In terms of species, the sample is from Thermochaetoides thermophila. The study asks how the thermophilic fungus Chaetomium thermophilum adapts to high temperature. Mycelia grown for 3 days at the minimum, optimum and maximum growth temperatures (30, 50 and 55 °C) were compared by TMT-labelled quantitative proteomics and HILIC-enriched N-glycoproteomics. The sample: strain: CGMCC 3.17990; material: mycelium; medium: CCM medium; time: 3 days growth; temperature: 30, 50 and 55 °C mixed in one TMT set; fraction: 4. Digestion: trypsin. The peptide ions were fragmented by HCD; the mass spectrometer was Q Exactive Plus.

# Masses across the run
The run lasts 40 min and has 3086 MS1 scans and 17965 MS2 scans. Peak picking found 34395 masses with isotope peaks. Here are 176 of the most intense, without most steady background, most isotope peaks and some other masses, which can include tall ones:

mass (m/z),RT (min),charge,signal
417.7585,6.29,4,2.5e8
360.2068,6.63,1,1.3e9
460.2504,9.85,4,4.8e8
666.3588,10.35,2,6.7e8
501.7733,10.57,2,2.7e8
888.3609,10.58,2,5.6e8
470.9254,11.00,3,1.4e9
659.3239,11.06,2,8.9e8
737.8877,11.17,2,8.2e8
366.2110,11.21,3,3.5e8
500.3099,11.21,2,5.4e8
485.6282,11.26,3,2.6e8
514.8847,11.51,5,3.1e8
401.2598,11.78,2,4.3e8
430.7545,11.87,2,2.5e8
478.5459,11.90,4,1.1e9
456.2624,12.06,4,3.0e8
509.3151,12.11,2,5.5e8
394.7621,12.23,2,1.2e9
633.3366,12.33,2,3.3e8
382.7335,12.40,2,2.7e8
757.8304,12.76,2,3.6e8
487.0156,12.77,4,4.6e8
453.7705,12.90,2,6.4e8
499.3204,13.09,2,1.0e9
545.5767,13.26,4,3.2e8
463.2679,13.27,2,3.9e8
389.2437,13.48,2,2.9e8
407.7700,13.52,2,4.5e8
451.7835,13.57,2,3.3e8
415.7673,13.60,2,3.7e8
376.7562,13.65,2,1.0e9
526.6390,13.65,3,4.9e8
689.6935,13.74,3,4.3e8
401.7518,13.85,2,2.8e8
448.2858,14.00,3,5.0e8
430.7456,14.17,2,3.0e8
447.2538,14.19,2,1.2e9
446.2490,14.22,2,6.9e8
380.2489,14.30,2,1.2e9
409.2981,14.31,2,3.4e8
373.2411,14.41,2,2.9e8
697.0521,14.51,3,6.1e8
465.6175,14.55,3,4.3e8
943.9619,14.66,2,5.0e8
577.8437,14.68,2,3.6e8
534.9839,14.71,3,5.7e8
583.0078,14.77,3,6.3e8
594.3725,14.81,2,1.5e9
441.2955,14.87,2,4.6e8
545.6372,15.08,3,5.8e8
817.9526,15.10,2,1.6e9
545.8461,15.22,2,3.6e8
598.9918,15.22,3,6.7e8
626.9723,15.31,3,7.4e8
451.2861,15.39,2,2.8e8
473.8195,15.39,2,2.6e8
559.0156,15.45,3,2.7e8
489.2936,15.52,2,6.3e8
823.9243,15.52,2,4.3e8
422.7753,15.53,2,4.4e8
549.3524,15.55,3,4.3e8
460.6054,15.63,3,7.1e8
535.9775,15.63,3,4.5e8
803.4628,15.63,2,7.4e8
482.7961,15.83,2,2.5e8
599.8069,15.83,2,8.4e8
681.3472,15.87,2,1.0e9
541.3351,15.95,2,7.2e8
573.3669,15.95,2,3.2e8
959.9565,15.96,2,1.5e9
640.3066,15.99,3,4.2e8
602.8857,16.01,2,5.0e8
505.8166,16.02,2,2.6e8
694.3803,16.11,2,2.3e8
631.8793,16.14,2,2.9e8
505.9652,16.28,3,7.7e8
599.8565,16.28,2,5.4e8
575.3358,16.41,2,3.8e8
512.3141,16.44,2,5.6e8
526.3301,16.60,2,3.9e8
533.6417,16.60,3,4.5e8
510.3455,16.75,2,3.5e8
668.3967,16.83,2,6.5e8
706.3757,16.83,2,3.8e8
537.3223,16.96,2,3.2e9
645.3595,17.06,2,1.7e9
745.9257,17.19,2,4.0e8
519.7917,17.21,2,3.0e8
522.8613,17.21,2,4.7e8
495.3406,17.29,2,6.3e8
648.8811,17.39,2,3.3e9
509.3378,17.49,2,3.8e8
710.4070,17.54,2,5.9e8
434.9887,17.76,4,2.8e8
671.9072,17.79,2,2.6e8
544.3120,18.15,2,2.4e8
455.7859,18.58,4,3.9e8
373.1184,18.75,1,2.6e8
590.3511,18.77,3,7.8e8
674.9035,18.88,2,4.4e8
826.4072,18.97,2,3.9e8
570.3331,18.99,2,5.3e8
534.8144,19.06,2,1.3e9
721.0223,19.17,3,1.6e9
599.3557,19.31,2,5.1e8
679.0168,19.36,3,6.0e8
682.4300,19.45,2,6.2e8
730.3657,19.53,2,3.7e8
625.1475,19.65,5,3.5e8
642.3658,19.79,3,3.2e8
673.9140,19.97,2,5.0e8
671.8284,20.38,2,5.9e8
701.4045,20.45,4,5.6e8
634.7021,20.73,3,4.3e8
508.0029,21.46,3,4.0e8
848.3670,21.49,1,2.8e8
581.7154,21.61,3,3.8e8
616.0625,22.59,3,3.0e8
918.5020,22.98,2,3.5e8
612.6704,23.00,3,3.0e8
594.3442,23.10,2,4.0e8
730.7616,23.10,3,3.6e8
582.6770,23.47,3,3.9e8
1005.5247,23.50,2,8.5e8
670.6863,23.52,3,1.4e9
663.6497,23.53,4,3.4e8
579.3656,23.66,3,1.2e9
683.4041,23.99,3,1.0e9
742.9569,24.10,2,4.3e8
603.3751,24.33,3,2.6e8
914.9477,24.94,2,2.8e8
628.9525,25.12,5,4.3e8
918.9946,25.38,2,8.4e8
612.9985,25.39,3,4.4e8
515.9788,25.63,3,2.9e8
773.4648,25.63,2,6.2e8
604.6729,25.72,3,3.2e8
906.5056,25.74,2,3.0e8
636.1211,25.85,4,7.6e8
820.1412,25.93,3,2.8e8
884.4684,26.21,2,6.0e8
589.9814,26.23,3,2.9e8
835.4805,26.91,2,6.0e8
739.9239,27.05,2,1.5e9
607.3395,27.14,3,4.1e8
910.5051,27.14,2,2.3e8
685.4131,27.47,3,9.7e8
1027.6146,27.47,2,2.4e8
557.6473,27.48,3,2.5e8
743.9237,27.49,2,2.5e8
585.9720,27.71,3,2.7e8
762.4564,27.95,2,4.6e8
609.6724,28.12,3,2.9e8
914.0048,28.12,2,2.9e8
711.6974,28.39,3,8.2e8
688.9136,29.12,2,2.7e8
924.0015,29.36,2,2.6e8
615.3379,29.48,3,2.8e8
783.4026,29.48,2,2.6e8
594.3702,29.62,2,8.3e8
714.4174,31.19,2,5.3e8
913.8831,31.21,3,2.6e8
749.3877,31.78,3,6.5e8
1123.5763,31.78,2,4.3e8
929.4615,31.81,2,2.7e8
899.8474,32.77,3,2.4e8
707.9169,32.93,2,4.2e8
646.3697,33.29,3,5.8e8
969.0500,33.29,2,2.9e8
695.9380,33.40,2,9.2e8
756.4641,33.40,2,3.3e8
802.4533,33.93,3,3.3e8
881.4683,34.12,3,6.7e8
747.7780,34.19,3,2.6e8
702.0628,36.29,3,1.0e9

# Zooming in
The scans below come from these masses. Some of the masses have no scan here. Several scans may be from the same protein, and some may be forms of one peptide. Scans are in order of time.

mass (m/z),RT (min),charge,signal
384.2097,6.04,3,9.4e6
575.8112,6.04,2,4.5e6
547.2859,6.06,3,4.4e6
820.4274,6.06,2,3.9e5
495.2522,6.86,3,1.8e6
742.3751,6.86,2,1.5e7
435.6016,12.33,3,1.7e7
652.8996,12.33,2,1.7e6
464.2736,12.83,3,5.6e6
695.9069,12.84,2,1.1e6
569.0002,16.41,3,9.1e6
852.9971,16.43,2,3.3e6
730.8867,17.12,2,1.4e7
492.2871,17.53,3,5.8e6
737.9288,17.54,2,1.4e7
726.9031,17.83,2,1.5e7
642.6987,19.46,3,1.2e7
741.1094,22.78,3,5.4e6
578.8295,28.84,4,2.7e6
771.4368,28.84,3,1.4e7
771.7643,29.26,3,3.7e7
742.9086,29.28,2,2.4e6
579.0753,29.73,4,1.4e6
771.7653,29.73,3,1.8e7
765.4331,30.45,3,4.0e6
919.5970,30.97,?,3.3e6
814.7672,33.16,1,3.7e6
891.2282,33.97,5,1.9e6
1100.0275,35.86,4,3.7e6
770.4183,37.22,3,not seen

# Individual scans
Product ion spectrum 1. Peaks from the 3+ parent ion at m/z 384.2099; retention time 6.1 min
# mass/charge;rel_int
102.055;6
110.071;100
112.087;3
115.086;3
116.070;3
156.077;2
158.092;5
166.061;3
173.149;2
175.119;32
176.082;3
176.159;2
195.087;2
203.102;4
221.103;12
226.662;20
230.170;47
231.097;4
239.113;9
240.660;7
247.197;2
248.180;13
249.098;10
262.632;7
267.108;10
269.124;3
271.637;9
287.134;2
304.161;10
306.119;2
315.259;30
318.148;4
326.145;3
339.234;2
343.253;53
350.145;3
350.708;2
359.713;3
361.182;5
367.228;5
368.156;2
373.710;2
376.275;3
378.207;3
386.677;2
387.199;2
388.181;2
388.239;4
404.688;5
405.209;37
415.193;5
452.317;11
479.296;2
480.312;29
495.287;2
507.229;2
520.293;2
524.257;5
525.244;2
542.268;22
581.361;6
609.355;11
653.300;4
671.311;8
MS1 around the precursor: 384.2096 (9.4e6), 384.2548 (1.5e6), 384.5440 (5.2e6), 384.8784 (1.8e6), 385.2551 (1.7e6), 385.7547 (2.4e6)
Likeliest peptide: [TMT6plex]-IHEHTER (firm)
Protein: Mitochondrial zinc maintenance protein 1, mitochondrial (CTHT_0006320, G0RYD7, Chaetomium thermophilum)
Matched peaks: immonium E at 102.055; immonium H at 110.071; immonium R-NH3 at 112.087; y1-NH3 at 158.092; y1 at 175.119; internal TE-CO at 203.102; internal HT-H2O at 221.103; cleaved tag at 230.170; internal TE at 231.097; internal HT at 239.113; b2 2+ at 240.660; internal HE-H2O at 249.098; y4-H2O 2+ at 262.632; internal HE at 267.108; y4 2+ at 271.637; y2-NH3 at 287.134; y2 at 304.161; a1 at 315.259; b1 at 343.253; internal EHT-H2O at 350.145; internal EHT at 368.156; b4 2+ at 373.710; precursor-H2O 3+ at 378.207; y3-H2O at 387.199; y3-NH3 at 388.181; y6 2+ at 404.688; y3 at 405.209; a2 at 452.317; b2 at 480.312; y4-H2O at 524.257; y4-NH3 at 525.244; y4 at 542.268; a3 at 581.361; b3 at 609.355; y5-H2O at 653.300; y5 at 671.311

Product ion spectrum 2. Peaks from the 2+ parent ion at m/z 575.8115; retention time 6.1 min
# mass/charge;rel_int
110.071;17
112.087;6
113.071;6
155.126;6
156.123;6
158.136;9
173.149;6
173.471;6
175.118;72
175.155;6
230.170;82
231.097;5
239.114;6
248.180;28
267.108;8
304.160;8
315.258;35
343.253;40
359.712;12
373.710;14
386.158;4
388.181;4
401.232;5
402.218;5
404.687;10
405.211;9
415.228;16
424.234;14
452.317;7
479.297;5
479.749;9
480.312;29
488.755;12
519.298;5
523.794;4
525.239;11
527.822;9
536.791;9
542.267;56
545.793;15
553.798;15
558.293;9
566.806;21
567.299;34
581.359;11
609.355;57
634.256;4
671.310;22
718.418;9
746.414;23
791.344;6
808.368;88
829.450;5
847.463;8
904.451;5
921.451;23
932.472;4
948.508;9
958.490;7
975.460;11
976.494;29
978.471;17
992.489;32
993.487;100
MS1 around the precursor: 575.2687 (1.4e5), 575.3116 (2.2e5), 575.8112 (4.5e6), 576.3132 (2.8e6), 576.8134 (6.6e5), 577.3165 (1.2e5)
The same neutral mass as scan 1, at another charge and at about the same time. Shared peaks include that scan's b3, b4 2+, y1, y2, y3, y4, y5 and y6 2+.
Likeliest peptide: [TMT6plex]-IHEHTER (firm)
Protein: Mitochondrial zinc maintenance protein 1, mitochondrial (CTHT_0006320, G0RYD7, Chaetomium thermophilum)
Matched peaks: immonium H at 110.071; immonium R-NH3 at 112.087; y1 at 175.118; cleaved tag at 230.170; internal TE at 231.097; internal HT at 239.114; internal HE at 267.108; y2 at 304.160; a1 at 315.258; b1 at 343.253; b4 2+ at 373.710; y3-NH3 at 388.181; y6 2+ at 404.687; y3 at 405.211; b5-H2O 2+ at 415.228; b5 2+ at 424.234; a2 at 452.317; b6-H2O 2+ at 479.749; b2 at 480.312; b6 2+ at 488.755; y4-NH3 at 525.239; y4 at 542.267; precursor-H2O 2+ at 566.806; precursor-NH3 2+ at 567.299; a3 at 581.359; b3 at 609.355; y5 at 671.310; a4 at 718.418; b4 at 746.414; y6-NH3 at 791.344; y6 at 808.368; b5-H2O at 829.450; b5 at 847.463; b6-H2O at 958.490

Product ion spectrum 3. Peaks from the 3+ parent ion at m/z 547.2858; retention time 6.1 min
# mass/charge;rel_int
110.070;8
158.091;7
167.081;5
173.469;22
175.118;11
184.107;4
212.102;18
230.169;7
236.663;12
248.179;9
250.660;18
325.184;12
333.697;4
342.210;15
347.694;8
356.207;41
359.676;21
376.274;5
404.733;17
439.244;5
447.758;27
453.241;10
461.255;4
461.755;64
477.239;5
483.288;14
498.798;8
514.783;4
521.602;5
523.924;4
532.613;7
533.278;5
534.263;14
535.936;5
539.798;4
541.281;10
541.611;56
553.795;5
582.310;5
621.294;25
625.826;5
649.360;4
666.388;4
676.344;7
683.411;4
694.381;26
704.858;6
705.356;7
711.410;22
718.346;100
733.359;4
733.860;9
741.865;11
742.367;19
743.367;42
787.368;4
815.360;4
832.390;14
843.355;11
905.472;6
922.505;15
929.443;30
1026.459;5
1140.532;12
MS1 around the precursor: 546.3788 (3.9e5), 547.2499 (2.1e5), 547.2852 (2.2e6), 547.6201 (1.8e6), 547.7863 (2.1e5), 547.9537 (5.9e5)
Likeliest peptide: [TMT6plex]-RNPNPNPSGSTGGR (firm)
Protein: 2,4-dienoyl-CoA reductase [(3E)-enoyl-CoA-producing] (CTHT_0030520, G0S3T0, Chaetomium thermophilum)
Matched peaks: y1-NH3 at 158.091; y1 at 175.118; internal NP-CO at 184.107; internal NP at 212.102; cleaved tag at 230.169; b2 2+ at 250.660; b4-NH3 2+ at 347.694; b4 2+ at 356.207; y8 2+ at 359.676; b5 2+ at 404.733; b6-NH3 2+ at 453.241; b6 2+ at 461.755; y5 at 477.239; b2-NH3 at 483.288; y6 at 534.263; precursor-H2O 3+ at 541.281; precursor-NH3 3+ at 541.611; b8 2+ at 553.795; b9 2+ at 582.310; y7 at 621.294; b10 2+ at 625.826; b11 2+ at 676.344; a4 at 683.411; b4-NH3 at 694.381; b12 2+ at 704.858; b12 2+ iso1 at 705.356; b4 at 711.410; y8 at 718.346; y9-NH3 at 815.360; y9 at 832.390; b6-NH3 at 905.472; b6 at 922.505; y10 at 929.443; y11-NH3 at 1026.459; y12 at 1140.532

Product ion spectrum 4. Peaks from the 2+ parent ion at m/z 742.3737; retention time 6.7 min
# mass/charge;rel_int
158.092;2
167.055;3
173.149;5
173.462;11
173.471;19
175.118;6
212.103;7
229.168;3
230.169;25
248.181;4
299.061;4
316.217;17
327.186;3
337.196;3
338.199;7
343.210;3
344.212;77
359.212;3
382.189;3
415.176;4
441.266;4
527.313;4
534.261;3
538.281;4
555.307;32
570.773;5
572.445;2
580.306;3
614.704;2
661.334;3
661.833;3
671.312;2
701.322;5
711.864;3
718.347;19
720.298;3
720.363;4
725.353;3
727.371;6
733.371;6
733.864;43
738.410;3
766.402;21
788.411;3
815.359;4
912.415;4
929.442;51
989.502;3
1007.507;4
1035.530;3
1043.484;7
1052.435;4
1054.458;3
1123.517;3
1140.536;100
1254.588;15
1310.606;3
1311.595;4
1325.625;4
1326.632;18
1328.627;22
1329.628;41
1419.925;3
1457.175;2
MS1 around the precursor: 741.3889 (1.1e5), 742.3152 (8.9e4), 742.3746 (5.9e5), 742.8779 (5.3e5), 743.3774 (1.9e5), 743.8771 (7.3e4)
Compared with scan 3, the neutral mass is about 156.10 Da lighter. Shared peaks include that scan's y1, y6, y8, y10 and y12. Shifted by that mass: that scan's b4 to 555.307 (b3 here), b6 to 766.402 (b5 here).
Likeliest peptide: [TMT6plex]-NPNPNPSGSTGGR (firm)
Protein: 2,4-dienoyl-CoA reductase [(3E)-enoyl-CoA-producing] (CTHT_0030520, G0S3T0, Chaetomium thermophilum)
Matched peaks: y1-NH3 at 158.092; y1 at 175.118; internal PN at 212.103; cleaved tag at 230.169; a1 at 316.217; b1 at 344.212; b2 at 441.266; a3 at 527.313; y6 at 534.261; b3-NH3 at 538.281; b3 at 555.307; y12 2+ at 570.773; y8-NH3 at 701.322; y8 at 718.347; precursor-H2O 2+ at 733.371; precursor-NH3 2+ at 733.864; a5 at 738.410; b5 at 766.402; y9-NH3 at 815.359; y10-NH3 at 912.415; y10 at 929.442; b8-H2O at 989.502; b8 at 1007.507; y11 at 1043.484; y12-NH3 at 1123.517; y12 at 1140.536

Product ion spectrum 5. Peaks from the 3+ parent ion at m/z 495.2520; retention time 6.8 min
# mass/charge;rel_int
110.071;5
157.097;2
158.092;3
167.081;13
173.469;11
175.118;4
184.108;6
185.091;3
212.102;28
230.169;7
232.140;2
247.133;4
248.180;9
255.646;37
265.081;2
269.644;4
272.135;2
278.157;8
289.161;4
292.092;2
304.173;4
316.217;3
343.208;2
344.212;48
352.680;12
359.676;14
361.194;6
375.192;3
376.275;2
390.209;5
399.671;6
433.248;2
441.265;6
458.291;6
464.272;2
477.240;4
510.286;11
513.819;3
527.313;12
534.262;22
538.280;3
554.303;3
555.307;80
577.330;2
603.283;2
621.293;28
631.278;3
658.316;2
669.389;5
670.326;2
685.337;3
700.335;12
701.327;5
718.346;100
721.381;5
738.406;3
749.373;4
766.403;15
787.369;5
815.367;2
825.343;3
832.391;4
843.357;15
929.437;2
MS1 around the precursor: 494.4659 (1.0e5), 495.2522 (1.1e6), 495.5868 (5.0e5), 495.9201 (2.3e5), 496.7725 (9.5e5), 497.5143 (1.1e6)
Same neutral mass as scan 4, in a different charge state and at about the same time. The peaks in common include that scan's b1, b2, b3, b5, y1, y6, y8 and y10.
Likeliest peptide: [TMT6plex]-NPNPNPSGSTGGR (firm)
Protein: 2,4-dienoyl-CoA reductase [(3E)-enoyl-CoA-producing] (CTHT_0030520, G0S3T0, Chaetomium thermophilum)
Matched peaks: internal PS-CO at 157.097; y1-NH3 at 158.092; internal PS-H2O at 167.081; y1 at 175.118; internal PN-CO at 184.108; internal PS at 185.091; internal PN at 212.102; cleaved tag at 230.169; y2 at 232.140; y3-NH3 at 272.135; y3 at 289.161; a1 at 316.217; b1 at 344.212; y8 2+ at 359.676; y4 at 390.209; b2 at 441.265; y5 at 477.240; a3 at 527.313; y6 at 534.262; b3-NH3 at 538.280; b3 at 555.307; y7-H2O at 603.283; y7 at 621.293; y8-H2O at 700.335; y8 at 718.346; a5 at 738.406; b5-NH3 at 749.373; b5 at 766.403; y9-NH3 at 815.367; y9 at 832.391; y10 at 929.437

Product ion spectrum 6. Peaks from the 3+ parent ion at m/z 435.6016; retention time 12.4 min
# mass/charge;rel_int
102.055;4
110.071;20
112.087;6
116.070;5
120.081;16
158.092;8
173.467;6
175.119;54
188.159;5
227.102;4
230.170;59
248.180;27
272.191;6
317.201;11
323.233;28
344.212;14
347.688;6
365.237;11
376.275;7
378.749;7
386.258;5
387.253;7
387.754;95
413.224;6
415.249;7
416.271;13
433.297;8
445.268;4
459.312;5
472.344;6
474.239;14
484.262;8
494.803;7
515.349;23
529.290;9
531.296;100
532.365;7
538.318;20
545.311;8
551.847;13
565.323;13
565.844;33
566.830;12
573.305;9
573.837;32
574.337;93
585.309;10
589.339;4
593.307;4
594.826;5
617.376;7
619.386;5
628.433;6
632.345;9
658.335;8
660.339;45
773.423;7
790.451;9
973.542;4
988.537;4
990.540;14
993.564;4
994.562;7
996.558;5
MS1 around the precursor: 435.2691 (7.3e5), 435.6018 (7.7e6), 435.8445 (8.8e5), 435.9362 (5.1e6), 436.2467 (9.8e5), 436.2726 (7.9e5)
Likeliest peptide: [TMT6plex]-SVDELK[TMT6plex]R (firm)
Protein: Putative complex I protein (CTHT_0011940, G0S110, Chaetomium thermophilum)
Matched peaks: immonium E at 102.055; immonium R-NH3 at 112.087; y1-NH3 at 158.092; y1 at 175.119; cleaved tag at 230.170; b1 at 317.201; y3 2+ at 323.233; y4-H2O 2+ at 378.749; y4 2+ at 387.754; b2 at 416.271; y5 2+ at 445.268; y6 2+ at 494.803; y2-NH3 at 515.349; b3 at 531.296; b6 2+ at 565.844; y3-NH3 at 628.433; a4 at 632.345; b4 at 660.339; b5 at 773.423

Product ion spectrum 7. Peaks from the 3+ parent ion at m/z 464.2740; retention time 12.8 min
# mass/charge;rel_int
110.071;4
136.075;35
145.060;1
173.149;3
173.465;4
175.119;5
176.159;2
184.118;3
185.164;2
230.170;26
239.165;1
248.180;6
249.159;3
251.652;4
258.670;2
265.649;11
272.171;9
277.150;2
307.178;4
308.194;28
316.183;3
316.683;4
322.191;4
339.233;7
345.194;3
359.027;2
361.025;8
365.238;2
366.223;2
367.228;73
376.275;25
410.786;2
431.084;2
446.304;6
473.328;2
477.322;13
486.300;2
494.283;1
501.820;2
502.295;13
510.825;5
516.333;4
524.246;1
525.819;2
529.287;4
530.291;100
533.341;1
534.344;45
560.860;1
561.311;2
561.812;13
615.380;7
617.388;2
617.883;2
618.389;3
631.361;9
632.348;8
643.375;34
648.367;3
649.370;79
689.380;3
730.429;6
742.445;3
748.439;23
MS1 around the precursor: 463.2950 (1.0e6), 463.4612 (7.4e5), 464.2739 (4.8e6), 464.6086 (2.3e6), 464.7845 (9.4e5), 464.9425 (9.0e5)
Likeliest peptide: [TMT6plex]-LWNVDTGK[TMT6plex] (good); else [TMT6plex]-LWNVDGTK[TMT6plex] (speculative)
The order of two neighbouring residues is in doubt.
Protein: F-box domain-containing protein (CTHT_0021870, G0S3N3, Chaetomium thermophilum)
Matched peaks (best match): cleaved tag at 230.170; y3-H2O 2+ at 258.670; y4-H2O 2+ at 316.183; y1 at 376.275; y3-H2O at 516.333; y3 at 534.344; a3 at 615.380; y4-H2O at 631.361; y4-NH3 at 632.348; b3 at 643.375; y4 at 649.370; y5-H2O at 730.429; b4 at 742.445; y5 at 748.439

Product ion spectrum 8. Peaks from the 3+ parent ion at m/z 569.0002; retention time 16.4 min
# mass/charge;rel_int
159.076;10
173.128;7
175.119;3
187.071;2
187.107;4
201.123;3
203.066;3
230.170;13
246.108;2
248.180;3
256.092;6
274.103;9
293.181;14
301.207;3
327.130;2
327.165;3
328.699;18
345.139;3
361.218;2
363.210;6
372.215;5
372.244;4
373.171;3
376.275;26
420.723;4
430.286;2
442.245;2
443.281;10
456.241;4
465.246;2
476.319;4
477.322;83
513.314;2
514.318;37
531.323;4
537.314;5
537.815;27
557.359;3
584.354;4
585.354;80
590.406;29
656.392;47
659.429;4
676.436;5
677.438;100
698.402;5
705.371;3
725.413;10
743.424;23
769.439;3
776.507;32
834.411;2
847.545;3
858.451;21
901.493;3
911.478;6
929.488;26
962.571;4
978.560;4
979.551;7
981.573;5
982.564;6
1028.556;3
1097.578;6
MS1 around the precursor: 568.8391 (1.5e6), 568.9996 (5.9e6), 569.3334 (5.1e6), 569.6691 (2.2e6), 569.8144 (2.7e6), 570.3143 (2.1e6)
Likeliest peptide: [TMT6plex]-AAAAAASN[Deamidated]AVSITK[TMT6plex] (firm)
Protein: NADH-ubiquinone oxidoreductase-like protein (CTHT_0063510, G0SEF0, Chaetomium thermophilum)
Matched peaks: internal AS at 159.076; internal SI-CO at 173.128; internal N[Deamidated]A at 187.071; internal VS at 187.107; internal SI at 201.123; internal SN[Deamidated] at 203.066; cleaved tag at 230.170; internal ASN[Deamidated]-H2O at 256.092; internal ASN[Deamidated] at 274.103; b1 at 301.207; internal AASN[Deamidated] at 345.139; b2 at 372.244; internal SN[Deamidated]AV at 373.171; y1 at 376.275; b3 at 443.281; y2 at 477.322; b4 at 514.318; a5 at 557.359; b5 at 585.354; y3 at 590.406; b6 at 656.392; y4-H2O at 659.429; y4 at 677.438; b7-H2O at 725.413; b7 at 743.424; y5 at 776.507; y6 at 847.545; b8 at 858.451; a9 at 901.493; b9-H2O at 911.478; b9 at 929.488; y7 at 962.571; b10 at 1028.556; b11-H2O at 1097.578

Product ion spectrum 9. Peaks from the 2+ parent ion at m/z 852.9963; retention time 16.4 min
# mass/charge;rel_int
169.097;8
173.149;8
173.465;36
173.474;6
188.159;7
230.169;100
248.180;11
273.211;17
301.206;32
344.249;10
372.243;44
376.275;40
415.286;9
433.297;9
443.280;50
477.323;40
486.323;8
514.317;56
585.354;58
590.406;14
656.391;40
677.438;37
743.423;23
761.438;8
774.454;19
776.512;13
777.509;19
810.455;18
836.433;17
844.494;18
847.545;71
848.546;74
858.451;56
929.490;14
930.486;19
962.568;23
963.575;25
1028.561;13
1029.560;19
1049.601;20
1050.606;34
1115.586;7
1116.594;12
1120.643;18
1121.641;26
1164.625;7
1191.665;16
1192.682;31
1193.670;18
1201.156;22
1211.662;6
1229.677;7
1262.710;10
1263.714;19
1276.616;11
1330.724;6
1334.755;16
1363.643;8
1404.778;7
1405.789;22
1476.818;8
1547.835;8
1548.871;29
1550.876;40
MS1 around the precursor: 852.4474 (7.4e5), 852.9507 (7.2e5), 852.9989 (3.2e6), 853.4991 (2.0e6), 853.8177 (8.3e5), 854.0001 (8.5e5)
Same neutral mass as scan 8, at another charge and at about the same time. The peaks in common include scan 8's b10, y1, y2, y3, y4, y5, y6 and y7.
Likeliest peptide: [TMT6plex]-AAAAAASN[Deamidated]AVSITK[TMT6plex] (firm)
Protein: NADH-ubiquinone oxidoreductase-like protein (CTHT_0063510, G0SEF0, Chaetomium thermophilum)
Matched peaks: cleaved tag at 230.169; a1 at 273.211; b1 at 301.206; a2 at 344.249; b2 at 372.243; y1 at 376.275; a3 at 415.286; b3 at 443.280; y2 at 477.323; a4 at 486.323; b4 at 514.317; b5 at 585.354; y3 at 590.406; b6 at 656.391; y4 at 677.438; b7 at 743.423; y5 at 776.512; y6 at 847.545; y6 iso1 at 848.546; b8 at 858.451; b9 at 929.490; y7 at 962.568; y7 iso1 at 963.575; b10 at 1028.561; y8 at 1049.601; b11 at 1115.586; y9 at 1120.643; y10 at 1191.665; y11 at 1262.710; y13 at 1404.778

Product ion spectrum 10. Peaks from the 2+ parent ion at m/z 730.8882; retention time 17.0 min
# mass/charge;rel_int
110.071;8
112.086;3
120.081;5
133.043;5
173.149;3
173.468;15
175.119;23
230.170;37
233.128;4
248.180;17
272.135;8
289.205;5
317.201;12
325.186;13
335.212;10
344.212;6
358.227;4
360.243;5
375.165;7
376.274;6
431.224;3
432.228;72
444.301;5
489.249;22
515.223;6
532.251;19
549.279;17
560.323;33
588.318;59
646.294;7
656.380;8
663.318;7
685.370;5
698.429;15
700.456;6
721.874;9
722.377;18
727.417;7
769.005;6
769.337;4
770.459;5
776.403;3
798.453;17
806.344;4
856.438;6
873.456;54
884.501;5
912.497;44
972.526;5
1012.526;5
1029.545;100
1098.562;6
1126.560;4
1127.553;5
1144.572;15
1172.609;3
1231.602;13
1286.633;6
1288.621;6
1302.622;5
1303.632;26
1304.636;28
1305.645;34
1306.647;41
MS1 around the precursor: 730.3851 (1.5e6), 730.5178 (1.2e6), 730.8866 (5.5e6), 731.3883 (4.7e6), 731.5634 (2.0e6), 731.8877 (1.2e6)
Likeliest peptide: [TMT6plex]-SN[Deamidated]GVPLNPYNR (firm)
Protein: NADH-ubiquinone oxidoreductase-like protein (CTHT_0063510, G0SEF0, Chaetomium thermophilum)
Matched peaks: immonium R-NH3 at 112.086; y1 at 175.119; cleaved tag at 230.170; y2-NH3 at 272.135; a1 at 289.205; b1 at 317.201; internal PLN at 325.186; internal NPY at 375.165; b2 at 432.228; b3 at 489.249; y4-NH3 at 532.251; y4 at 549.279; a4 at 560.323; b4 at 588.318; y5-NH3 at 646.294; y5 at 663.318; b5 at 685.370; precursor-H2O 2+ at 721.874; precursor-NH3 2+ at 722.377; a6 at 770.459; y6 at 776.403; b6 at 798.453; y7 at 873.456; a7 at 884.501; b7 at 912.497; y8 at 972.526; y9-NH3 at 1012.526; y9 at 1029.545; y10-NH3 at 1127.553; y10 at 1144.572; b9 at 1172.609

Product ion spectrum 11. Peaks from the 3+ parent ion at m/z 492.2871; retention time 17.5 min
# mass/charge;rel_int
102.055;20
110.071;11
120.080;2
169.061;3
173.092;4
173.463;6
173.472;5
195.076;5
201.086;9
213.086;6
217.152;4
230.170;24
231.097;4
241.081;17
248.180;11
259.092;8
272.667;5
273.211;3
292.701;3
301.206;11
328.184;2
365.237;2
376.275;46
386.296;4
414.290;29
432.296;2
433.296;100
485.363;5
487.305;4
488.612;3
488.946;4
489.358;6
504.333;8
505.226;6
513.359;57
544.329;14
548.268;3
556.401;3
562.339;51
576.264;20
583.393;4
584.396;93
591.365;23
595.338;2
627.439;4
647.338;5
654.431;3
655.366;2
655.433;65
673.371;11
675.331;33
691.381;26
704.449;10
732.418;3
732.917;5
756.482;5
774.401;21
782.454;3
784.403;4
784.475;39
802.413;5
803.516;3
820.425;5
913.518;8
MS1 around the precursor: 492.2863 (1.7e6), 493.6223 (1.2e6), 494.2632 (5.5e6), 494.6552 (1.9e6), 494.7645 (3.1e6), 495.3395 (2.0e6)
Likeliest peptide: [TMT6plex]-ALVAAEEEGK[TMT6plex] (firm)
Protein: NADH-ubiquinone oxidoreductase-like protein (CTHT_0063510, G0SEF0, Chaetomium thermophilum)
Matched peaks: immonium E at 102.055; internal AE-CO at 173.092; internal AE at 201.086; y2 2+ at 217.152; cleaved tag at 230.170; internal EE-CO at 231.097; internal EE-H2O at 241.081; internal EE at 259.092; y3-H2O 2+ at 272.667; a1 at 273.211; b1 at 301.206; y1 at 376.275; a2 at 386.296; b2 at 414.290; y2 at 433.296; a3 at 485.363; b3 at 513.359; y3-H2O at 544.329; a4 at 556.401; y3 at 562.339; b4 at 584.396; a5 at 627.439; b5 at 655.433; y4-H2O at 673.371; y4 at 691.381; a6 at 756.482; b6 at 784.475; y5-H2O at 802.413; y5 at 820.425; b7 at 913.518

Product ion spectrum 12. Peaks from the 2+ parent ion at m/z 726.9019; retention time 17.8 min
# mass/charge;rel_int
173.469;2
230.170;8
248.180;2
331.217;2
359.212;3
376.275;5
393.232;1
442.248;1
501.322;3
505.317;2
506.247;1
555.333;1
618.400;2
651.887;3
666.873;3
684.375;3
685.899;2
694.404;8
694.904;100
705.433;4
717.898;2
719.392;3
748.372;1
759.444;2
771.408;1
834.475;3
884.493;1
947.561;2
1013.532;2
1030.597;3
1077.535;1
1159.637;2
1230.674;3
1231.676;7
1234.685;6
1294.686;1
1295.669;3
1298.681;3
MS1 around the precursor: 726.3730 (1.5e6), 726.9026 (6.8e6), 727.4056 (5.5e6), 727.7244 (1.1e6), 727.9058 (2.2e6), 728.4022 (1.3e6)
Likeliest peptide: [TMT6plex]-EM[Oxidation]IESLEK[TMT6plex] (good)
Protein: Uncharacterized protein (CTHT_0061270, G0SF96, Chaetomium thermophilum)
Matched peaks: cleaved tag at 230.170; a1 at 331.217; b1 at 359.212; y1 at 376.275; b2-CH4SO at 442.248; y2 at 505.317; b2 at 506.247; b3-CH4SO at 555.333; y3 at 618.400; b4-CH4SO at 684.375; precursor-CH4SO 2+ at 694.904; y4 at 705.433; precursor-H2O 2+ at 717.898; b4 at 748.372; b5-CH4SO at 771.408; y5 at 834.475; b6-CH4SO at 884.493; y6 at 947.561; b7-CH4SO at 1013.532; y7-CH4SO at 1030.597; b7 at 1077.535

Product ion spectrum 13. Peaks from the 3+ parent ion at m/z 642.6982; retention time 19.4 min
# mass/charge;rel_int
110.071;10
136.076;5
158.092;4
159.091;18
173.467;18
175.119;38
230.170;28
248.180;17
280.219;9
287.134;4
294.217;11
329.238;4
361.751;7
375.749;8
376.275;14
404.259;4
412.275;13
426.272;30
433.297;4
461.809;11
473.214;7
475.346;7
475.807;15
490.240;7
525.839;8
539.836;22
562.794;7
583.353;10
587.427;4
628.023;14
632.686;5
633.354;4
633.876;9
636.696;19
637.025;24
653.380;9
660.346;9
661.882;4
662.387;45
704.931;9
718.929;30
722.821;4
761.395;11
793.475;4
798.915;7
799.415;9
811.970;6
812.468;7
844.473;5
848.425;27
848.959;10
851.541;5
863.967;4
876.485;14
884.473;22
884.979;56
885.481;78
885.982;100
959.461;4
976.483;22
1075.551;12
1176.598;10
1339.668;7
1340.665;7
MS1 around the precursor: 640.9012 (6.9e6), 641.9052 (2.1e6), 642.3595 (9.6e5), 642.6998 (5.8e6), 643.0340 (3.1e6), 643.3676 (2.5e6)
Likeliest peptide: [TMT6plex]-K[TMT6plex]YTVQSTGIWER (firm)
Protein: NADH-ubiquinone oxidoreductase-like protein (CTHT_0063510, G0SEF0, Chaetomium thermophilum)
Matched peaks: immonium Y at 136.076; y1-NH3 at 158.092; immonium W at 159.091; y1 at 175.119; cleaved tag at 230.170; y2-NH3 at 287.134; b1 2+ at 294.217; b2 2+ at 375.749; b3 2+ at 426.272; y3-NH3 at 473.214; b4 2+ at 475.807; y3 at 490.240; b5 2+ at 539.836; b6 2+ at 583.353; b1 at 587.427; b7 2+ at 633.876; precursor-H2O 3+ at 636.696; precursor-NH3 3+ at 637.025; b8-H2O 2+ at 653.380; y5 at 660.346; b8 2+ at 662.387; b9 2+ at 718.929; y6 at 761.395; b10 2+ at 811.970; b10 2+ iso1 at 812.468; y7 at 848.425; b3 at 851.541; b11 2+ at 876.485; y8-NH3 at 959.461; y8 at 976.483; y9 at 1075.551; y10 at 1176.598; y11 at 1339.668; y11 iso1 at 1340.665

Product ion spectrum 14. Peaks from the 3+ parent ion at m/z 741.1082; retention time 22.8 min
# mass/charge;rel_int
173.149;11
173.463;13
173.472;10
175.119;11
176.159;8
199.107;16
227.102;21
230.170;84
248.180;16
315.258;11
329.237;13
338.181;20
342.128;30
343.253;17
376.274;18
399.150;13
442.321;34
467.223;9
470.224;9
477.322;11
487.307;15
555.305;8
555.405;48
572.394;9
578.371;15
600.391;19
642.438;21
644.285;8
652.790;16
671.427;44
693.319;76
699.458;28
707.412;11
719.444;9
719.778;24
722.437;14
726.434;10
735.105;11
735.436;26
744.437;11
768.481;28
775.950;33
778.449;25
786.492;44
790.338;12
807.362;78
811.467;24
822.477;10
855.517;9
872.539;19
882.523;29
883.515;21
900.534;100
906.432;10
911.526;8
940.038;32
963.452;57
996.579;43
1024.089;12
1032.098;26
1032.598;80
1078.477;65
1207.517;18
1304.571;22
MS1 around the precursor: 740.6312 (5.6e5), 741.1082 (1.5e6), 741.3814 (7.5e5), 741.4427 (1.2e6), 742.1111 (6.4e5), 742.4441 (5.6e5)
Likeliest peptide: not identified

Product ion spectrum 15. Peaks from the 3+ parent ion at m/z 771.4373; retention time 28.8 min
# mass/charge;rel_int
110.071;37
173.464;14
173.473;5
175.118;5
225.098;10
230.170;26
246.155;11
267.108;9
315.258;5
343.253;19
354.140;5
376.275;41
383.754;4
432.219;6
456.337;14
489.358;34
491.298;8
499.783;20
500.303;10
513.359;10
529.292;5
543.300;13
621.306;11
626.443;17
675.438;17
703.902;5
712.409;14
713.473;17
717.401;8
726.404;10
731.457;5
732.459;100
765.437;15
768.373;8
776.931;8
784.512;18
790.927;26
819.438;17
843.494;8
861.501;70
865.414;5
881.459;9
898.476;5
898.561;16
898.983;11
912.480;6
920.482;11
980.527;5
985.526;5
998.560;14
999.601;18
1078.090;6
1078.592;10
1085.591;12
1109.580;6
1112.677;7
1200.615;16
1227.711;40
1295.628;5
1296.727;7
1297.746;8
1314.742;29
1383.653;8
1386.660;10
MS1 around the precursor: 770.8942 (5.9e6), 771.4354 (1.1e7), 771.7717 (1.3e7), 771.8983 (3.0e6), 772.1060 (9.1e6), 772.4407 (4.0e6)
Likeliest peptide: [TMT6plex]-LIGLSANTLDSHEGWIK[TMT6plex] (firm)
Protein: Putative mitochondrial peroxiredoxin prx1 protein (CTHT_0047710, G0SAT5, Chaetomium thermophilum)
Matched peaks: immonium H at 110.071; internal SH at 225.098; cleaved tag at 230.170; internal HE at 267.108; a1 at 315.258; b1 at 343.253; internal SHE at 354.140; y1 at 376.275; b2 at 456.337; y2 at 489.358; y6 2+ at 499.783; b3 at 513.359; y7 2+ at 543.300; b4 at 626.443; y3 at 675.438; b5 at 713.473; b12-H2O 2+ at 717.401; b12 2+ at 726.404; y4 at 732.459; precursor-H2O 3+ at 765.437; b6 at 784.512; b13 2+ at 790.927; b14 2+ at 819.438; y5-H2O at 843.494; y5 at 861.501; b7 at 898.561; b15 2+ at 912.480; y15-NH3 2+ at 920.482; y16 2+ at 985.526; y6 at 998.560; b8 at 999.601; y7 at 1085.591; b9 at 1112.677; y8 at 1200.615; b10 at 1227.711; b11-H2O at 1296.727; b11 at 1314.742
Looks chimeric with: [TMT6plex]-FEDFIVEGEAR [z=2] - y1 at 175.118; y2 at 246.155; y4 at 432.219; b3 at 621.306; b4 at 768.373; b5 at 881.459; b6 at 980.527; b9 at 1295.628

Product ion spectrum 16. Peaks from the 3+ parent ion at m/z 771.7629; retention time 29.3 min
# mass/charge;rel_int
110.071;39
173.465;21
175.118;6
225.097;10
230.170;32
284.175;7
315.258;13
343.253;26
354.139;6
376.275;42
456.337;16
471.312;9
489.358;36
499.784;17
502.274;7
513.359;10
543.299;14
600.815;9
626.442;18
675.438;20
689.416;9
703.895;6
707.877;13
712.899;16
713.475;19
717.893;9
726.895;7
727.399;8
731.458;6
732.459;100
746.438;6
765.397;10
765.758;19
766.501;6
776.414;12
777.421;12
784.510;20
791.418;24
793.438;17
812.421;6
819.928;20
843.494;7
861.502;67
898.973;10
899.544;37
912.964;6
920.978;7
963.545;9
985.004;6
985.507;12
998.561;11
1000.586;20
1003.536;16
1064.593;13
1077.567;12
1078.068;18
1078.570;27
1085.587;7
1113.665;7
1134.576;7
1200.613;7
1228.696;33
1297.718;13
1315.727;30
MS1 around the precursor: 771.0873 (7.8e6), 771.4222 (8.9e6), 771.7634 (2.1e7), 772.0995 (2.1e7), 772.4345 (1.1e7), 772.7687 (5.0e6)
Against scan 15, this peptide measures about 0.98 Da heavier. Recurring here: that scan's y3, y4, y5, y6, y6 2+, y7, y7 2+ and y8. Shifted by that mass: that scan's b7 to 899.544, b8 to 1000.586, b9 to 1113.665, b10 to 1228.696, b11 to 1315.727.
Likeliest peptide: [TMT6plex]-LIGLSAN[Deamidated]TLDSHEGWIK[TMT6plex] (firm)
Protein: Putative mitochondrial peroxiredoxin prx1 protein (CTHT_0047710, G0SAT5, Chaetomium thermophilum)
Matched peaks: immonium H at 110.071; internal SH at 225.097; cleaved tag at 230.170; a1 at 315.258; b1 at 343.253; internal SHE at 354.139; y1 at 376.275; b2 at 456.337; y2 at 489.358; y6 2+ at 499.784; b3 at 513.359; y7 2+ at 543.299; y8 2+ at 600.815; b4 at 626.442; y3 at 675.438; y10 2+ at 707.877; b5 at 713.475; b12-H2O 2+ at 717.893; b12 2+ at 726.895; b12 2+ iso1 at 727.399; y4 at 732.459; y11 2+ at 765.397; precursor-H2O 3+ at 765.758; b6-H2O at 766.501; b6 at 784.510; b13 2+ at 791.418; b14 2+ at 819.928; y5-H2O at 843.494; y5 at 861.502; b7 at 899.544; b15 2+ at 912.964; y6 at 998.561; b8 at 1000.586; y7 at 1085.587; b9 at 1113.665; y8 at 1200.613; b10 at 1228.696; b11-H2O at 1297.718; b11 at 1315.727

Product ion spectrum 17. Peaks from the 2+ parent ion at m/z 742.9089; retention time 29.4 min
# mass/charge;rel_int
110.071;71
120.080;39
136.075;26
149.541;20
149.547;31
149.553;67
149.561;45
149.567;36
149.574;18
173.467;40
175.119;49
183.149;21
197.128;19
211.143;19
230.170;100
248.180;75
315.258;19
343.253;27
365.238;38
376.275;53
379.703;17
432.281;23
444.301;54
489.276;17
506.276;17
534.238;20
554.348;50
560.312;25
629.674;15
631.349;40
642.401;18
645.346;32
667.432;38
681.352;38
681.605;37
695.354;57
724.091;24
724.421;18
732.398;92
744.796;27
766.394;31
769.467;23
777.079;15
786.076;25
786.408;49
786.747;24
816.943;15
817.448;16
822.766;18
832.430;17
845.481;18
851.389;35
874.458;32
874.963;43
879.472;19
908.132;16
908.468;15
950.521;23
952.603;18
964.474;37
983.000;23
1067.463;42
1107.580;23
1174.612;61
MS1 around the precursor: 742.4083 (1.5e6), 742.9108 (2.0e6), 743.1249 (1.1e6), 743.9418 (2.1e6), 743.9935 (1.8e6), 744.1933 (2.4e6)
Likeliest peptide: unidentified

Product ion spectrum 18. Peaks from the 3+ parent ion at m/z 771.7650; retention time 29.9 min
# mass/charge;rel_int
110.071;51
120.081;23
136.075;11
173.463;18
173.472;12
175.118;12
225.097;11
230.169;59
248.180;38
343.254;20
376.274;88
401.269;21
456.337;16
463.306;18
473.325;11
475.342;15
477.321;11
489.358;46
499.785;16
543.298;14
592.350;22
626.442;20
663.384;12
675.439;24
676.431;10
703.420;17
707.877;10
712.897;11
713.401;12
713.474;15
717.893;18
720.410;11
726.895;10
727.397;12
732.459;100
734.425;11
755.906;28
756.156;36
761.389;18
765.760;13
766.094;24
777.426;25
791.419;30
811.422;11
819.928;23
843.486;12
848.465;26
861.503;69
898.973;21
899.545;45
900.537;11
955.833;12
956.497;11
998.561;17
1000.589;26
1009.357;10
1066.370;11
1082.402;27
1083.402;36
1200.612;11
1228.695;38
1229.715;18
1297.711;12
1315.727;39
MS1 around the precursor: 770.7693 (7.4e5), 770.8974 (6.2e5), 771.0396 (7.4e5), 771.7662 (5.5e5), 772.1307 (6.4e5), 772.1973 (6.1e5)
The same precursor as scan 16. Shared peaks include that scan's y3, y4, y5, y6, y6 2+, y7 2+, y8 and y10 2+.
Likeliest peptide: [TMT6plex]-LIGLSAN[Deamidated]TLDSHEGWIK[TMT6plex] (firm)
Protein: Putative mitochondrial peroxiredoxin prx1 protein (CTHT_0047710, G0SAT5, Chaetomium thermophilum)
Matched peaks: immonium H at 110.071; internal SH at 225.097; cleaved tag at 230.169; b1 at 343.254; y1 at 376.274; b2 at 456.337; y2 at 489.358; y6 2+ at 499.785; y7 2+ at 543.298; b4 at 626.442; y3 at 675.439; y10 2+ at 707.877; b5 at 713.474; b12-H2O 2+ at 717.893; b12 2+ at 726.895; b12 2+ iso1 at 727.397; y4 at 732.459; precursor-H2O 3+ at 765.760; precursor-NH3 3+ at 766.094; b13 2+ at 791.419; b14-NH3 2+ at 811.422; b14 2+ at 819.928; y5-H2O at 843.486; y5 at 861.503; b7 at 899.545; y6 at 998.561; b8 at 1000.589; y8 at 1200.612; b10 at 1228.695; b11-H2O at 1297.711; b11 at 1315.727

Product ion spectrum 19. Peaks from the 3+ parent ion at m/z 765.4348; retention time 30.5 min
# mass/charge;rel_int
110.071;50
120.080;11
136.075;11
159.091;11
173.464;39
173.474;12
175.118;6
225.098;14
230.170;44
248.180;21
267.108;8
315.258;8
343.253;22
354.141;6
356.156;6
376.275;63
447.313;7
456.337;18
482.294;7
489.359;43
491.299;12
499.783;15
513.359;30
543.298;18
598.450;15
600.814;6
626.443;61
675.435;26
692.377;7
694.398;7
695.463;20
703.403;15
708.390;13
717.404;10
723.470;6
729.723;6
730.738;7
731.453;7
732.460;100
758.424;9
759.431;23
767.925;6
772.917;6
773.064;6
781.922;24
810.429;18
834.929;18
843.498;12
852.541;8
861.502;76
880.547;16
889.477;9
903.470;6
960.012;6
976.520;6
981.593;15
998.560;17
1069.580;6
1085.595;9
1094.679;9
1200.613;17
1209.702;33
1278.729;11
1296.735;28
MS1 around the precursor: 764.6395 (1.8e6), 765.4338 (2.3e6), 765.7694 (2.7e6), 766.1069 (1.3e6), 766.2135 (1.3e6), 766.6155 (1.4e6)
Compared with scan 15, this peptide measures about 18.01 Da lighter. The peaks in common include scan 15's y3, y4, y5, y6, y6 2+, y7, y7 2+ and y8. Shifted by that mass: that scan's b5 to 695.463, b7 to 880.547, b8 to 981.593, b9 to 1094.679, b10 to 1209.702.
Likeliest peptide: [TMT6plex]-LIGLS[Dehydrated]ANTLDSHEGWIK[TMT6plex] (good)
Protein: Putative mitochondrial peroxiredoxin prx1 protein (CTHT_0047710, G0SAT5, Chaetomium thermophilum)
Matched peaks: immonium H at 110.071; immonium W at 159.091; internal SH at 225.098; cleaved tag at 230.170; internal HE at 267.108; a1 at 315.258; b1 at 343.253; internal SHE at 354.141; internal S[Dehydrated]ANT at 356.156; y1 at 376.275; b2 at 456.337; y2 at 489.359; y6 2+ at 499.783; b3 at 513.359; y7 2+ at 543.298; a4 at 598.450; y8 2+ at 600.814; b4 at 626.443; y3 at 675.435; b5 at 695.463; b12-H2O 2+ at 708.390; b12 2+ at 717.404; y4 at 732.460; precursor-H2O 3+ at 759.431; b13-H2O 2+ at 772.917; b13 2+ at 781.922; b14 2+ at 810.429; y13 2+ at 834.929; y5-H2O at 843.498; y5 at 861.502; b7 at 880.547; b15 2+ at 903.470; b16 2+ at 960.012; y16 2+ at 976.520; b8 at 981.593; y6 at 998.560; y7 at 1085.595; b9 at 1094.679; y8 at 1200.613; b10 at 1209.702; b11-H2O at 1278.729; b11 at 1296.735

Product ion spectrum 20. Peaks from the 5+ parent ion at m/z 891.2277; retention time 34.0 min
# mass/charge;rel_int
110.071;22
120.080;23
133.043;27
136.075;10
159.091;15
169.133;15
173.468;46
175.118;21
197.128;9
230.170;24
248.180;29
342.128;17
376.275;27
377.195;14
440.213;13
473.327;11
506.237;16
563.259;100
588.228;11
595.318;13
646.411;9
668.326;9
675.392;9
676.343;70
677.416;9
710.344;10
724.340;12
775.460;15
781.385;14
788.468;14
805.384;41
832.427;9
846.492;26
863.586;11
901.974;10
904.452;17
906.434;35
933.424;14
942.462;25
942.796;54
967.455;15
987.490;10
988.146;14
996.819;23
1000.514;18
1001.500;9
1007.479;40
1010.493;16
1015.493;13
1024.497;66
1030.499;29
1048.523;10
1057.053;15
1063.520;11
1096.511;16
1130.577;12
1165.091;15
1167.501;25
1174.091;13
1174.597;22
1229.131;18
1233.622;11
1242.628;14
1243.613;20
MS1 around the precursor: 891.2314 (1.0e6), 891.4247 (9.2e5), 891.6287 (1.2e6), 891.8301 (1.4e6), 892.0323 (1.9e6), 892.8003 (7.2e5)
Likeliest peptide: [TMT6plex]-GPIDFH[Carbamidomethyl]EFIGDSWVILFSHPEDYTPVC[Carbamidomethyl]TTELGEMAR (speculative); else [TMT6plex]-GPID[Carbamidomethyl]FHEFIGDSWVILFSHPEDYTPVC[Carbamidomethyl]TTELGEMAR (speculative)
Same sequence; the site is what is uncertain.
Protein: Putative mitochondrial peroxiredoxin prx1 protein (CTHT_0047710, G0SAT5, Chaetomium thermophilum), if the peptide is right
Matched peaks (best match): immonium H at 110.071; immonium F at 120.080; immonium C(cam) at 133.043; immonium Y at 136.075; immonium W at 159.091; internal PV-CO at 169.133; y1 at 175.118; internal PV at 197.128; cleaved tag at 230.170; internal PED at 342.128; y3 at 377.195; y4 at 506.237; y5 at 563.259; y6 at 676.343; y7 at 805.384; y8 at 906.434; b22 3+ at 942.462; b22 3+ iso1 at 942.796; b23 3+ at 996.819; b15 2+ at 1000.514; y9 at 1007.479; b24 3+ at 1030.499; b16 2+ at 1057.053; b17 2+ at 1130.577; b18-H2O 2+ at 1165.091; y10 at 1167.501; b18 2+ at 1174.091; b18 2+ iso1 at 1174.597; b19-H2O 2+ at 1233.622; b19 2+ at 1242.628

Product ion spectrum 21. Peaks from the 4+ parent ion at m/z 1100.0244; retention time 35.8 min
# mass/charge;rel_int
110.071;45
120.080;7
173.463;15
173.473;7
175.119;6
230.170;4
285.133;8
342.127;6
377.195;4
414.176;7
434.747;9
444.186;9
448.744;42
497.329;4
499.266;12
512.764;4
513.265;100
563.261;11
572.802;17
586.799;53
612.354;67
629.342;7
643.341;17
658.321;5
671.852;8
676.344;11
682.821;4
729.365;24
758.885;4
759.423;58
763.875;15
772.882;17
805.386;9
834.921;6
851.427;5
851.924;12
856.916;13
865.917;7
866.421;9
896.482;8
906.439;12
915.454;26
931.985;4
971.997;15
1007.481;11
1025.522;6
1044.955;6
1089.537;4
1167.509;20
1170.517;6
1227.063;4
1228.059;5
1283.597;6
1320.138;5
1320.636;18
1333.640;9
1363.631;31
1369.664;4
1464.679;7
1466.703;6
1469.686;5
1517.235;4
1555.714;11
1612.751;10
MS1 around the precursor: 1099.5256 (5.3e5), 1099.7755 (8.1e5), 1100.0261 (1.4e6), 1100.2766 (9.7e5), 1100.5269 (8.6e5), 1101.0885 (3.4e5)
Likeliest peptide: [TMT6plex]-GPIDFHEFIGDSWVILFSHPEDYTPVC[Carbamidomethyl]TTELGEMAR at M+2 (firm)
Protein: Putative mitochondrial peroxiredoxin prx1 protein (CTHT_0047710, G0SAT5, Chaetomium thermophilum)
Matched peaks: immonium H at 110.071; immonium F at 120.080; y1 at 175.119; cleaved tag at 230.170; internal FH at 285.133; internal PED at 342.127; y3 at 377.195; internal FHE at 414.176; b6 2+ at 448.744; b3 at 497.329; b7 2+ at 513.265; y5 at 563.261; b8 2+ at 586.799; b4 at 612.354; b9 2+ at 643.341; b10 2+ at 671.852; y6 at 676.344; b11 2+ at 729.365; b5 at 759.423; b12-H2O 2+ at 763.875; b12 2+ at 772.882; y7 at 805.386; b13-H2O 2+ at 856.916; b13 2+ at 865.917; b13 2+ iso1 at 866.421; b6 at 896.482; y8 at 906.439; b14 2+ at 915.454; b15 2+ at 971.997; y9 at 1007.481; b7 at 1025.522; y18-NH3 2+ at 1044.955; y10 at 1167.509; y20 2+ at 1170.517; y21 2+ at 1227.063; y22 2+ at 1283.597; y12 at 1363.631; y13 at 1464.679; y25 2+ at 1469.686; y27 2+ at 1555.714

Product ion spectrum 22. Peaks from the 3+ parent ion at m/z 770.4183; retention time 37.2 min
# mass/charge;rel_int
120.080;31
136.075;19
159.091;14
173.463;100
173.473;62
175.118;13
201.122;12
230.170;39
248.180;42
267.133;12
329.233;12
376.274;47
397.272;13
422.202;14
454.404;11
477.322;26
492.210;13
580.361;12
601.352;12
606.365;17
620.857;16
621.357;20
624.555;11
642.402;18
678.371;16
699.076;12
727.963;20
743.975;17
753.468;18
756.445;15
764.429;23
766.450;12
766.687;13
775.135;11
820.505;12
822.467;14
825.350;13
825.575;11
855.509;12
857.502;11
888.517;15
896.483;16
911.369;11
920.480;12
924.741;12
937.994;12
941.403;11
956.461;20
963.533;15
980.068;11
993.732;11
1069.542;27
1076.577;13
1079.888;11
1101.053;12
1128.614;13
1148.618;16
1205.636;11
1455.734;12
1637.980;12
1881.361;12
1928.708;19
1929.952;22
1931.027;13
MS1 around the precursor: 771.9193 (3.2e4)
Likeliest peptide: [TMT6plex]-ELAVGGVTGNILYDWFIGR (good)
Protein: Delta(14)-sterol reductase (CTHT_0022090, G0S405, Chaetomium thermophilum)
Matched peaks: immonium F at 120.080; immonium Y at 136.075; immonium W at 159.091; y1 at 175.118; cleaved tag at 230.170; b4 at 642.402; y5 at 678.371; b6 at 756.445; b7 at 855.509; y7 at 956.461; y8 at 1069.542

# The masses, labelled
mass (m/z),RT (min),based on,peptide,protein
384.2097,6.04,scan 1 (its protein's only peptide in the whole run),[TMT6plex]-IHEHTER,"Mitochondrial zinc maintenance protein 1, mitochondrial (G0RYD7) (rests on one peptide)"
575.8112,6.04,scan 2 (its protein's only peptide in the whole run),[TMT6plex]-IHEHTER,"Mitochondrial zinc maintenance protein 1, mitochondrial (G0RYD7) (rests on one peptide)"
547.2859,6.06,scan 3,[TMT6plex]-RNPNPNPSGSTGGR,"2,4-dienoyl-CoA reductase [(3E)-enoyl-CoA-producing] (G0S3T0)"
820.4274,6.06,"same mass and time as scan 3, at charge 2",[TMT6plex]-RNPNPNPSGSTGGR,"2,4-dienoyl-CoA reductase [(3E)-enoyl-CoA-producing] (G0S3T0)"
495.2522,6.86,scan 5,[TMT6plex]-NPNPNPSGSTGGR,"2,4-dienoyl-CoA reductase [(3E)-enoyl-CoA-producing] (G0S3T0)"
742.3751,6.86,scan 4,[TMT6plex]-NPNPNPSGSTGGR,"2,4-dienoyl-CoA reductase [(3E)-enoyl-CoA-producing] (G0S3T0)"
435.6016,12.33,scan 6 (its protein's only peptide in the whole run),[TMT6plex]-SVDELK[TMT6plex]R,Putative complex I protein (G0S110) (rests on one peptide)
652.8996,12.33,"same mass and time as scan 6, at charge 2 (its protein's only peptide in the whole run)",[TMT6plex]-SVDELK[TMT6plex]R,Putative complex I protein (G0S110) (rests on one peptide)
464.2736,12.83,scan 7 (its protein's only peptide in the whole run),[TMT6plex]-LWNVDTGK[TMT6plex],F-box domain-containing protein (G0S3N3) (rests on one peptide)
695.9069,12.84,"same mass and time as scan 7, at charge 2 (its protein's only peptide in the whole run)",[TMT6plex]-LWNVDTGK[TMT6plex],F-box domain-containing protein (G0S3N3) (rests on one peptide)
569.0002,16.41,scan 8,[TMT6plex]-AAAAAASN[Deamidated]AVSITK[TMT6plex],NADH-ubiquinone oxidoreductase-like protein (G0SEF0)
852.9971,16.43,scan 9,[TMT6plex]-AAAAAASN[Deamidated]AVSITK[TMT6plex],NADH-ubiquinone oxidoreductase-like protein (G0SEF0)
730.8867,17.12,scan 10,[TMT6plex]-SN[Deamidated]GVPLNPYNR,NADH-ubiquinone oxidoreductase-like protein (G0SEF0)
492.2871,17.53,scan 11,[TMT6plex]-ALVAAEEEGK[TMT6plex],NADH-ubiquinone oxidoreductase-like protein (G0SEF0)
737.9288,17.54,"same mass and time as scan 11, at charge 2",[TMT6plex]-ALVAAEEEGK[TMT6plex],NADH-ubiquinone oxidoreductase-like protein (G0SEF0)
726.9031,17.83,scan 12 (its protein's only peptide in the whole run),[TMT6plex]-EM[Oxidation]IESLEK[TMT6plex],Uncharacterized protein (G0SF96) (rests on one peptide)
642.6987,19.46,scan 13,[TMT6plex]-K[TMT6plex]YTVQSTGIWER,NADH-ubiquinone oxidoreductase-like protein (G0SEF0)
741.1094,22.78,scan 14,unassigned,-
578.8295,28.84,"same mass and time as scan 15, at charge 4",[TMT6plex]-LIGLSANTLDSHEGWIK[TMT6plex],Putative mitochondrial peroxiredoxin prx1 protein (G0SAT5)
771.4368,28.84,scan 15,[TMT6plex]-LIGLSANTLDSHEGWIK[TMT6plex],Putative mitochondrial peroxiredoxin prx1 protein (G0SAT5)
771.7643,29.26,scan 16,[TMT6plex]-LIGLSAN[Deamidated]TLDSHEGWIK[TMT6plex],Putative mitochondrial peroxiredoxin prx1 protein (G0SAT5)
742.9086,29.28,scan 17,unassigned,-
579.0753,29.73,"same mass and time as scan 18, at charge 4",[TMT6plex]-LIGLSAN[Deamidated]TLDSHEGWIK[TMT6plex],Putative mitochondrial peroxiredoxin prx1 protein (G0SAT5)
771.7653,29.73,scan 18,[TMT6plex]-LIGLSAN[Deamidated]TLDSHEGWIK[TMT6plex],Putative mitochondrial peroxiredoxin prx1 protein (G0SAT5)
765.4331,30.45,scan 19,[TMT6plex]-LIGLS[Dehydrated]ANTLDSHEGWIK[TMT6plex],Putative mitochondrial peroxiredoxin prx1 protein (G0SAT5)
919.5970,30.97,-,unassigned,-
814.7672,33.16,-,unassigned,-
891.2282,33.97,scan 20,[TMT6plex]-GPIDFH[Carbamidomethyl]EFIGDSWVILFSHPEDYTPVC[Carbamidomethyl]TTELGEMAR (only a guess),"Putative mitochondrial peroxiredoxin prx1 protein (G0SAT5), if the peptide is right"
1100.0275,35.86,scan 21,[TMT6plex]-GPIDFHEFIGDSWVILFSHPEDYTPVC[Carbamidomethyl]TTELGEMAR at M+2,Putative mitochondrial peroxiredoxin prx1 protein (G0SAT5)
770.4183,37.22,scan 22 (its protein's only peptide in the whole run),[TMT6plex]-ELAVGGVTGNILYDWFIGR,Delta(14)-sterol reductase (G0S405) (rests on one peptide)

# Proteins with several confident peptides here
- Scans 3, 4 and 5: 2 peptides of 2,4-dienoyl-CoA reductase [(3E)-enoyl-CoA-producing] (CTHT_0030520, G0S3T0, Chaetomium thermophilum). These scans cover residues 153-166 of its 320 residues.
- Scans 8, 9, 10, 11 and 13: 4 peptides of NADH-ubiquinone oxidoreductase-like protein (CTHT_0063510, G0SEF0, Chaetomium thermophilum). These scans cover residues 5-30, 42-52 and 124-133 of its 189 residues.
- Scans 15, 16, 18, 19 and 21: 2 peptides of Putative mitochondrial peroxiredoxin prx1 protein (CTHT_0047710, G0SAT5, Chaetomium thermophilum). These scans cover residues 26-61 and 73-89 of its 225 residues. Scan 20 may belong here too.